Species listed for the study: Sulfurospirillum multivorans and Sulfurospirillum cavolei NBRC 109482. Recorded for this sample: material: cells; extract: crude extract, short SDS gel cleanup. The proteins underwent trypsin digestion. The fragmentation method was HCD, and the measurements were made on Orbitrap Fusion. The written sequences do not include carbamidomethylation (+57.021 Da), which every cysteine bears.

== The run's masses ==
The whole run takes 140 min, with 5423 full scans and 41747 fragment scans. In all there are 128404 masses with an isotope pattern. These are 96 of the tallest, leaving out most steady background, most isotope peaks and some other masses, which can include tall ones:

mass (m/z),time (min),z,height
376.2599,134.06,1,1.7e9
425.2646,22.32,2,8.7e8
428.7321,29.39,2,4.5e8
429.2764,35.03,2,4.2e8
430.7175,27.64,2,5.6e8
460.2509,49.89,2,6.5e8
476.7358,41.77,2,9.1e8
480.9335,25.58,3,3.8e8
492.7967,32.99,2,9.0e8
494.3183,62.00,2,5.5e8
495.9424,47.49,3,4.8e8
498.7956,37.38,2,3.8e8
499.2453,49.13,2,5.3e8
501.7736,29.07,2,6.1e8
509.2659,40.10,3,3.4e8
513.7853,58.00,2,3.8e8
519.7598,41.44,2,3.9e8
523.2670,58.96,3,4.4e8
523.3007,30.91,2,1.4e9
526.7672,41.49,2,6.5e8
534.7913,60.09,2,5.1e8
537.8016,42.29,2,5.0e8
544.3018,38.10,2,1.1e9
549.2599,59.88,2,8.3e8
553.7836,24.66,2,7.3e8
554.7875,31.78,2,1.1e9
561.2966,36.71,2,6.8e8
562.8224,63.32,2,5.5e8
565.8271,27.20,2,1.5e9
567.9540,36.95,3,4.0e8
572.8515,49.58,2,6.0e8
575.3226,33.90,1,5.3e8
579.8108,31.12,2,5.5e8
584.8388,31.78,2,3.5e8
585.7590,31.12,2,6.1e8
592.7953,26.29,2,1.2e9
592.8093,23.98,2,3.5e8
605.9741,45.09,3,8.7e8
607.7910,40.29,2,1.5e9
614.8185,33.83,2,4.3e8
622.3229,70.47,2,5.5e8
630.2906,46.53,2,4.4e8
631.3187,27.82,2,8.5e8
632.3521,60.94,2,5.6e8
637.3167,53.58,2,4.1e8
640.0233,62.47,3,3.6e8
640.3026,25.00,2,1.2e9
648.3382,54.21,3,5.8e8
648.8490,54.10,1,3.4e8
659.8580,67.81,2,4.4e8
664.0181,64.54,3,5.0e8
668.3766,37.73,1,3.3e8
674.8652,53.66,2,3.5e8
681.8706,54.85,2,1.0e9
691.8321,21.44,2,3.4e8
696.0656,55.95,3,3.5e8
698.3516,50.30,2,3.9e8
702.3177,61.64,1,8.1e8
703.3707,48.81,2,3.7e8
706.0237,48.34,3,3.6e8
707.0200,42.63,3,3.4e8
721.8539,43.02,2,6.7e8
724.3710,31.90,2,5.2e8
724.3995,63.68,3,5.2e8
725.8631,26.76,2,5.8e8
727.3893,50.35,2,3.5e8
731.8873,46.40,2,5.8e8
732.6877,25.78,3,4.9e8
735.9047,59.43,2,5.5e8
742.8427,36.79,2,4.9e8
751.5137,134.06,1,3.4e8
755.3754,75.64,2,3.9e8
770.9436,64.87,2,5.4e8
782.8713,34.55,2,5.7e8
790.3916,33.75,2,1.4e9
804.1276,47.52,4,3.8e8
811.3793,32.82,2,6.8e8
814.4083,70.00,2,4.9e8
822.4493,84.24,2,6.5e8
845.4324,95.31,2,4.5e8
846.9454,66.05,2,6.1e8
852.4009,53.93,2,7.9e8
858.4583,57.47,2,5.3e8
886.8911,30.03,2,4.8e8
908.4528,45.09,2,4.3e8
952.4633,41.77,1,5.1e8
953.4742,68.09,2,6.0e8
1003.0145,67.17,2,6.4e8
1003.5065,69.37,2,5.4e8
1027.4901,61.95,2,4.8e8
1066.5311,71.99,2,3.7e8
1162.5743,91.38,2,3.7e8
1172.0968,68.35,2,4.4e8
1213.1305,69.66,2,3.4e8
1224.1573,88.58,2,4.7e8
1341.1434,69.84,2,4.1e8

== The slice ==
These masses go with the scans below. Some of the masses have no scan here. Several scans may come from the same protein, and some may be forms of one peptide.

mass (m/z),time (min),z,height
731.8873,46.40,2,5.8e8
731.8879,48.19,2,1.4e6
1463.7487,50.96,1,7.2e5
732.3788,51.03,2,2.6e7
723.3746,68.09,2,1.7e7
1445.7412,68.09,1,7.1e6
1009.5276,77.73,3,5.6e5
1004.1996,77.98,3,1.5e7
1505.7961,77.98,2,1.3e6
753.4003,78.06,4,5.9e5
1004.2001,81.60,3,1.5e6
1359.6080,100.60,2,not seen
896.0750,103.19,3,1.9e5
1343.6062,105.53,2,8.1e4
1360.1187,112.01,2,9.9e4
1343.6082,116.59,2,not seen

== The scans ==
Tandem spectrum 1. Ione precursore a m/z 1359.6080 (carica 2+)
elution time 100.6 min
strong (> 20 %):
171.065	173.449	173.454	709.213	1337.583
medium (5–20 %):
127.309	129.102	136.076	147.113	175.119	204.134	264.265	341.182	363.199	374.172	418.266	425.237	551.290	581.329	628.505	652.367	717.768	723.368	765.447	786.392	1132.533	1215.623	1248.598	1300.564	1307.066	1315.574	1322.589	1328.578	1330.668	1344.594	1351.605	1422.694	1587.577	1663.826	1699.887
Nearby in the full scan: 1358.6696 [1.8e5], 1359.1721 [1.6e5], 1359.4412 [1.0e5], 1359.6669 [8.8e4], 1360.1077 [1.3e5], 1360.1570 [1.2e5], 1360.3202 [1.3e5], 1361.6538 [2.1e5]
Assignments: {"147.113": "y1", "204.134": "y2", "418.266": "y4", "581.329": "y5", "652.367": "y6", "765.447": "y7", "1215.623": "y11", "1699.887": "y17", "709.213": "b6", "129.102": "y1-H2O", "136.076": "Y immonium"}
Ranked matches: {"(-17.03)-QM(+15.99)YDGDM(+15.99)YGSGAVLSEAYIAYTIGK": "probable, 90%"}

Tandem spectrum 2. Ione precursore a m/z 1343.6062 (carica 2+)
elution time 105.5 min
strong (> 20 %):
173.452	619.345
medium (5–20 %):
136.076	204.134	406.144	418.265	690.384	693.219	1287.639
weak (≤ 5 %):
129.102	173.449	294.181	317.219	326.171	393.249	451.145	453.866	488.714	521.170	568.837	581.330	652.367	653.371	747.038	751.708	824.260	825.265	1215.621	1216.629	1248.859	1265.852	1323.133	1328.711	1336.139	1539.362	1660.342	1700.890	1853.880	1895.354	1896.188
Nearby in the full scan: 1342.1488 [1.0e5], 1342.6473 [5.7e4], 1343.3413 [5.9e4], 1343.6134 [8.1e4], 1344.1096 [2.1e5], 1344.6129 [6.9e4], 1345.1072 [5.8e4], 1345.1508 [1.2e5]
Against scan 1, the neutral mass is about 32.00 Da lighter. Recurring here: scan 1's y2, y4, y5, y6 and y11.
Assignments: {"204.134": "y2", "317.219": "y3", "418.265": "y4", "581.330": "y5", "652.367": "y6", "1215.621": "y11", "1328.711": "y12", "406.144": "b3", "521.170": "b4", "693.219": "b6", "824.260": "b7", "129.102": "y1-H2O", "451.145": "internal YDGD", "136.076": "Y immonium", "1216.629": "y11 iso1"}
Ranked matches: {"(-17.03)-QMYDGDMYGSGAVLSEAYIAYTIGK": "probable, 90%"}

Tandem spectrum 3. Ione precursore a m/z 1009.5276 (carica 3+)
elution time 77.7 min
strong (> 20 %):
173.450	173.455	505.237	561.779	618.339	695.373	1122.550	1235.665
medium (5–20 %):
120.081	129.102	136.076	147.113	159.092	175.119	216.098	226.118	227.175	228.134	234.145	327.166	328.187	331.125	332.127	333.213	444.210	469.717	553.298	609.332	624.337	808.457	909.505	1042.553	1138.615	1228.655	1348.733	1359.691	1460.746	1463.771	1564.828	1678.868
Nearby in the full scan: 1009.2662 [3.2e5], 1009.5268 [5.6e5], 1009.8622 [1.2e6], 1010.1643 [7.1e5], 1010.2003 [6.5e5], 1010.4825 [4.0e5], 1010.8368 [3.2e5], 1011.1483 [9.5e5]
Assignments: {"147.113": "y1", "234.145": "y2", "333.213": "y3", "553.298": "y5", "624.337": "y6", "695.373": "y7", "808.457": "y8", "909.505": "y9", "1138.615": "y11", "1235.665": "y12", "618.339": "y12++", "1463.771": "y14", "1564.828": "y15", "469.717": "b8++", "505.237": "b9++", "1122.550": "b10", "561.779": "b10++", "129.102": "y1-H2O", "609.332": "y12-H2O++", "216.098": "internal NT", "226.118": "internal PQ", "227.175": "internal LL", "228.134": "internal LN", "327.166": "internal PQT", "331.125": "internal NTD", "444.210": "internal LNTD", "120.081": "F immonium", "136.076": "Y immonium"}
Ranked matches: {"M(+15.99)IKESFEGALLLNTDLPQTTLAAGYVSK": "confident, 99%"}

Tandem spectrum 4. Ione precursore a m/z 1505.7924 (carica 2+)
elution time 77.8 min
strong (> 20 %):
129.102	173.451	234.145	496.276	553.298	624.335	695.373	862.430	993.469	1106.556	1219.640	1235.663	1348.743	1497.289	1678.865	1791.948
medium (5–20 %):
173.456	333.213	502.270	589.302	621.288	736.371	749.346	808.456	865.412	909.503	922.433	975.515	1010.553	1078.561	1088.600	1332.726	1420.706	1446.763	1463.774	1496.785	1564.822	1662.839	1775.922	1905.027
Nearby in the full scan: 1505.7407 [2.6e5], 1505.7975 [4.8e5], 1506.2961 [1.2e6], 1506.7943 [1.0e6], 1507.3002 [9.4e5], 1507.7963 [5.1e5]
Relative to scan 3, the neutral mass is about 15.99 Da lighter. Shared peaks include that scan's y5, y6, y7, y8, y9, y12, y14 and y15. Moved by the same mass: that scan's b10 to 1106.556.
Assignments: {"234.145": "y2", "333.213": "y3", "496.276": "y4", "553.298": "y5", "624.335": "y6", "695.373": "y7", "808.456": "y8", "909.503": "y9", "1010.553": "y10", "1235.663": "y12", "1348.743": "y13", "1463.774": "y14", "1564.822": "y15", "1678.865": "y16", "1791.948": "y17", "1905.027": "y18", "502.270": "b4", "589.302": "b5", "736.371": "b6", "865.412": "b7", "922.433": "b8", "993.469": "b9", "1106.556": "b10", "1219.640": "b11", "1332.726": "b12", "1446.763": "b13", "1662.839": "b15", "1775.922": "b16", "129.102": "y1-H2O", "1078.561": "a10", "1496.785": "precursor-H2O++", "1497.289": "precursor-NH3++"}
Ranked matches: {"MIKESFEGALLLNTDLPQTTLAAGYVSK": "confident, 99%"}

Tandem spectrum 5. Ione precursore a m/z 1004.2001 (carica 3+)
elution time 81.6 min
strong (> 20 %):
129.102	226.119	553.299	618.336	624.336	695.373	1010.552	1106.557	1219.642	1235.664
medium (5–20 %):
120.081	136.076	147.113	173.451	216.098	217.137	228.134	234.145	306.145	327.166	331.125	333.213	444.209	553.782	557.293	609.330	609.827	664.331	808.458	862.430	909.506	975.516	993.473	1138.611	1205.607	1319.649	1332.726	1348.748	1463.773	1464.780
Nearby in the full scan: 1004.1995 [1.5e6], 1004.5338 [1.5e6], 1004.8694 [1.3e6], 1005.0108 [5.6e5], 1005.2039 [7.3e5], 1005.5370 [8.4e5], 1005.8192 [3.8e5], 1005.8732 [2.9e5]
Same neutral mass as scan 4, at another charge, but 4 min later. Shared peaks include scan 4's y6, y7, y8, y9, y10, y12, y13 and y14.
Assignments: {"147.113": "y1", "234.145": "y2", "333.213": "y3", "553.299": "y5", "624.336": "y6", "695.373": "y7", "808.458": "y8", "909.506": "y9", "1010.552": "y10", "1138.611": "y11", "1235.664": "y12", "618.336": "y12++", "1348.748": "y13", "1463.773": "y14", "993.473": "b9", "1106.557": "b10", "553.782": "b10++", "1219.642": "b11", "1332.726": "b12", "129.102": "y1-H2O", "609.330": "y12-H2O++", "609.827": "y12-NH3++", "217.137": "a2", "216.098": "internal NT", "226.119": "internal PQ", "228.134": "internal LN", "327.166": "internal PQT", "331.125": "internal NTD", "444.209": "internal LNTD", "120.081": "F immonium", "136.076": "Y immonium", "1464.780": "y14 iso1"}
Ranked matches: {"MIKESFEGALLLNTDLPQTTLAAGYVSK": "confident, 99%"}

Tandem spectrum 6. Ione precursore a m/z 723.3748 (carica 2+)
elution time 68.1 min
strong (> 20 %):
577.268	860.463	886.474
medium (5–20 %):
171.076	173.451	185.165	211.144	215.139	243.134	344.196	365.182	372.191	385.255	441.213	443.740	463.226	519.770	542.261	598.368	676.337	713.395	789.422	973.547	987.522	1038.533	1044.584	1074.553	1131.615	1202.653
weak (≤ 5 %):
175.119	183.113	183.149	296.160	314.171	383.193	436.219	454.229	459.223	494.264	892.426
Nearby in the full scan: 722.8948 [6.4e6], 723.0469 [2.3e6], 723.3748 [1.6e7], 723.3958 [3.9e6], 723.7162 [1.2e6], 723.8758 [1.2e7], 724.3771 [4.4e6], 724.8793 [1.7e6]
Assignments: {"175.119": "y1", "463.226": "y5", "577.268": "y6", "676.337": "y7", "789.422": "y8", "886.474": "y9", "443.740": "y9++", "987.522": "y10", "494.264": "y10++", "1074.553": "y11", "372.191": "b3", "459.223": "b4", "441.213": "b4-H2O", "542.261": "b5-H2O", "344.196": "a3", "183.149": "internal PL-CO", "211.144": "internal PL"}
Ranked matches: {"(-17.03)-QFISTPLVNGSGSR": "confident, 99%"}
Likely also present: ELASAIFDNVPIR (2+), giving b2 243.134, b3 314.171, y3 385.255, y5 598.368, y6 713.395, y7 860.463, y8 973.547, y9 1044.584, y10 1131.615, y11 1202.653

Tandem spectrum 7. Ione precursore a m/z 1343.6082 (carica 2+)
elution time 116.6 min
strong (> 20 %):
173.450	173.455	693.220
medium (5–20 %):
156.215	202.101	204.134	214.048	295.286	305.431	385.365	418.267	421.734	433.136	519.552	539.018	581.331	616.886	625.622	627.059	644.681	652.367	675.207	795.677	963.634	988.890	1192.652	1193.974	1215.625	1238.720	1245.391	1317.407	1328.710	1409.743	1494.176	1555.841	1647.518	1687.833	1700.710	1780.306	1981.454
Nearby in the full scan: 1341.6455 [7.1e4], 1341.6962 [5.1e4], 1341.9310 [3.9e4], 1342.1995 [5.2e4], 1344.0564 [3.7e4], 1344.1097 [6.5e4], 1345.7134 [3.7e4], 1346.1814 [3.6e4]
Same precursor as scan 2, but 11 min later. The peaks in common include that scan's b6, y2, y4, y5, y6, y11 and y12.
Assignments: {"204.134": "y2", "418.267": "y4", "581.331": "y5", "652.367": "y6", "1215.625": "y11", "1328.710": "y12", "1555.841": "y15", "693.220": "b6", "675.207": "b6-H2O"}
Ranked matches: {"(-17.03)-QMYDGDMYGSGAVLSEAYIAYTIGK": "probable, 90%"}

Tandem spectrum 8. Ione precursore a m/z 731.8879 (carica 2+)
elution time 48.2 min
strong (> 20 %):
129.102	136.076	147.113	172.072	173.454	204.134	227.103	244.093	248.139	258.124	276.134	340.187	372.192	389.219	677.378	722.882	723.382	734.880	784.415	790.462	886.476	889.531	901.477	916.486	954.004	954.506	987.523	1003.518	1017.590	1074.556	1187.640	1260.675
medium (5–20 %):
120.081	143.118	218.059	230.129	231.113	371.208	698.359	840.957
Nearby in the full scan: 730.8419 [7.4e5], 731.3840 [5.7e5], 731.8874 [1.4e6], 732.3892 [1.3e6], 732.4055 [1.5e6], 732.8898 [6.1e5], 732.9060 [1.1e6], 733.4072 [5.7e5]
Assignments: {"916.486": "y9", "1003.518": "y10", "1074.556": "y11", "1187.640": "y12", "276.134": "b2", "389.219": "b3", "258.124": "b2-H2O", "371.208": "b3-H2O", "372.192": "b3-NH3", "248.139": "a2", "722.882": "precursor-H2O++", "120.081": "F immonium", "723.382": "precursor-H2O++ iso1"}
Ranked matches: {"QFIASPLVNSSGSR": "possible, 50%", "QFISTPLVNGSGSR": "unlikely, 35%"}
More than one peptide fits the precursor and some of the fragments.
Likely also present: RYPFILVQNEGK (2+), giving y1 147.113, y2 204.134, b5 677.378, b6 790.462, b7 889.531, b8 1017.590, b10 1260.675

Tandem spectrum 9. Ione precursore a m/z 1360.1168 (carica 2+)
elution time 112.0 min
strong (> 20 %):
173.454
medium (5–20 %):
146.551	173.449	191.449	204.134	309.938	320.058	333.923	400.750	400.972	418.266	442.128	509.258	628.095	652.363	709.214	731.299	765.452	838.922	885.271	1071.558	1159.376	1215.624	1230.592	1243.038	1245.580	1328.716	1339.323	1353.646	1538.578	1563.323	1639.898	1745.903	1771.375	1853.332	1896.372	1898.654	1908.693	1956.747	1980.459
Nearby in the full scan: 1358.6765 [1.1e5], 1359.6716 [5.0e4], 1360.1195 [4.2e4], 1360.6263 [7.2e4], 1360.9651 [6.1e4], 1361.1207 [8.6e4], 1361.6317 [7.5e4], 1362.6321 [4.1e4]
Compared with scan 1, this peptide measures about 1.02 Da heavier. Recurring here: scan 1's y2, y4, y6, y7 and y11.
Assignments: {"204.134": "y2", "418.266": "y4", "652.363": "y6", "765.452": "y7", "1215.624": "y11", "1328.716": "y12", "709.214": "b6-NH3"}
Ranked matches: {"QM(+15.99)YDGDMYGSGAVLSEAYIAYTIGK": "likely, 70%", "QMYDGDM(+15.99)YGSGAVLSEAYIAYTIGK": "unlikely, 20%"}
Positional isomers that this scan does not fully resolve.

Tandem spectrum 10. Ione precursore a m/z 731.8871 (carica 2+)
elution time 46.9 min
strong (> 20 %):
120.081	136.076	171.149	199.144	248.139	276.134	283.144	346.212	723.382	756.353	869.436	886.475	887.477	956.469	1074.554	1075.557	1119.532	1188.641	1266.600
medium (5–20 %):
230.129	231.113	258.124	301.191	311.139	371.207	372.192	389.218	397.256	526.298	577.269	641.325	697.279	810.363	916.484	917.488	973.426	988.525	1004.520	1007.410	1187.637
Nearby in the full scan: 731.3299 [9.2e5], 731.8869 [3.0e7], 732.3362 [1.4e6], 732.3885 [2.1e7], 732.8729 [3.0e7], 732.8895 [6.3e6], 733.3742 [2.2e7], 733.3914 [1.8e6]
Against scan 6, this peptide measures about 17.02 Da heavier. Shared peaks include that scan's y6, y9 and y11. Shifted by that mass: that scan's b3 to 389.218.
Assignments: {"577.269": "y6", "886.475": "y9", "1074.554": "y11", "1187.637": "y12", "276.134": "b2", "389.218": "b3", "258.124": "b2-H2O", "371.207": "b3-H2O", "372.192": "b3-NH3", "248.139": "a2", "120.081": "F immonium"}
Ranked matches: {"QFISTPLVNGSGSR": "probable, 90%"}

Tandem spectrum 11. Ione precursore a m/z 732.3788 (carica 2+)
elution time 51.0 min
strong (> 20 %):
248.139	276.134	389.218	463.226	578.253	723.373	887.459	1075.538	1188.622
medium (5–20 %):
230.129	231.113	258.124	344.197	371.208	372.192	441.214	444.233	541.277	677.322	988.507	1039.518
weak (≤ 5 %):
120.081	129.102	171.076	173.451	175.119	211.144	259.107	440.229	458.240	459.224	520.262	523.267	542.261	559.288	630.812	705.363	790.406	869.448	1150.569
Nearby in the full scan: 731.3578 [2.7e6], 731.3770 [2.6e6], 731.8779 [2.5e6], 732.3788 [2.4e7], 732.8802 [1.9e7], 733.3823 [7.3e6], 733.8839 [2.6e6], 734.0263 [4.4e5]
Against scan 10, the neutral mass is about 0.98 Da heavier. The peaks in common include scan 10's b2 and b3. Shifted by that mass: that scan's y6 to 578.253, y9 to 887.459, y11 to 1075.538, y12 to 1188.622.
Assignments: {"175.119": "y1", "463.226": "y5", "578.253": "y6", "677.322": "y7", "790.406": "y8", "887.459": "y9", "444.233": "y9++", "988.507": "y10", "1075.538": "y11", "1188.622": "y12", "276.134": "b2", "389.218": "b3", "869.448": "y9-H2O", "258.124": "b2-H2O", "259.107": "b2-NH3", "371.208": "b3-H2O", "372.192": "b3-NH3", "458.240": "b4-H2O", "459.224": "b4-NH3", "559.288": "b5-H2O", "248.139": "a2", "723.373": "precursor-H2O++", "211.144": "internal PL", "120.081": "F immonium"}
Ranked matches: {"QFISTPLVN(+0.98)GSGSR": "confident, 99%"}

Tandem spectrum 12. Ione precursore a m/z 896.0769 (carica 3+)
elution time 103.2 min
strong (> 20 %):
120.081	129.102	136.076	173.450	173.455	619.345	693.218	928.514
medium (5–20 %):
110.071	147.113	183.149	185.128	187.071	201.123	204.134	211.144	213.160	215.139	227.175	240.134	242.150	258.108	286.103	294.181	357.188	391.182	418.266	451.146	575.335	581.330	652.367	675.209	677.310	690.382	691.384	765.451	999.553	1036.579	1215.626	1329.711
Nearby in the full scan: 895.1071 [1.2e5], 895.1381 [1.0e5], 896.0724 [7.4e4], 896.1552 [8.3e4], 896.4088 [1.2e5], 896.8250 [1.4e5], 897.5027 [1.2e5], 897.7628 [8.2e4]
The same neutral mass as scan 7, in a different charge state, but 13 min earlier. Shared peaks include that scan's b6, y2, y4, y5, y6 and y11.
Assignments: {"147.113": "y1", "204.134": "y2", "418.266": "y4", "581.330": "y5", "652.367": "y6", "765.451": "y7", "928.514": "y8", "999.553": "y9", "1215.626": "y11", "693.218": "b6", "129.102": "y1-H2O", "201.123": "y4-NH3++", "675.209": "b6-H2O", "451.146": "internal YDGD", "136.076": "Y immonium"}
Ranked matches: {"(-17.03)-QMYDGDMYGSGAVLSEAYIAYTIGK": "probable, 90%"}

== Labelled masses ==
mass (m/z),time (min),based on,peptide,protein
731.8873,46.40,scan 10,QFISTPLVNGSGSR,Outer membrane porin (A0AA86ALN7)
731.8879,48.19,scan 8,QFIASPLVNSSGSR (uncertain),"Outer membrane porin (A0AA86AMI0), if the peptide is right"
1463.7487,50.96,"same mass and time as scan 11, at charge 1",QFISTPLVN(+0.98)GSGSR,Outer membrane porin (A0AA86ALN7)
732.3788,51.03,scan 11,QFISTPLVN(+0.98)GSGSR,Outer membrane porin (A0AA86ALN7)
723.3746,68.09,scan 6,(-17.03)-QFISTPLVNGSGSR,Outer membrane porin (A0AA86ALN7)
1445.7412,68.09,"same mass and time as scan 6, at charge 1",(-17.03)-QFISTPLVNGSGSR,Outer membrane porin (A0AA86ALN7)
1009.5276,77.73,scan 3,M(+15.99)IKESFEGALLLNTDLPQTTLAAGYVSK,Outer membrane porin (A0AA86ALN7)
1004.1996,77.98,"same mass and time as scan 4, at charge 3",MIKESFEGALLLNTDLPQTTLAAGYVSK,Outer membrane porin (A0AA86ALN7)
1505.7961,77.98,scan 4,MIKESFEGALLLNTDLPQTTLAAGYVSK,Outer membrane porin (A0AA86ALN7)
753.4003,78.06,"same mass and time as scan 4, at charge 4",MIKESFEGALLLNTDLPQTTLAAGYVSK,Outer membrane porin (A0AA86ALN7)
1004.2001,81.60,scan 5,MIKESFEGALLLNTDLPQTTLAAGYVSK,Outer membrane porin (A0AA86ALN7)
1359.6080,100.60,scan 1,(-17.03)-QM(+15.99)YDGDM(+15.99)YGSGAVLSEAYIAYTIGK,Outer membrane porin (A0AA86ALN7)
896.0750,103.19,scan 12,(-17.03)-QMYDGDMYGSGAVLSEAYIAYTIGK,Outer membrane porin (A0AA86ALN7)
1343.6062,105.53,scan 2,(-17.03)-QMYDGDMYGSGAVLSEAYIAYTIGK,Outer membrane porin (A0AA86ALN7)
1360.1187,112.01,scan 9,QM(+15.99)YDGDMYGSGAVLSEAYIAYTIGK (site uncertain),Outer membrane porin (A0AA86ALN7)
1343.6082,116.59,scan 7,(-17.03)-QMYDGDMYGSGAVLSEAYIAYTIGK,Outer membrane porin (A0AA86ALN7)

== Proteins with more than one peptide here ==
- Scans 1, 2, 3, 4, 5, 6, 7, 9, 10, 11 and 12: 3 peptides of Outer membrane porin (SMUL_0627, A0AA86ALN7). These scans cover residues 93-117 and 125-166 of its 442 residues.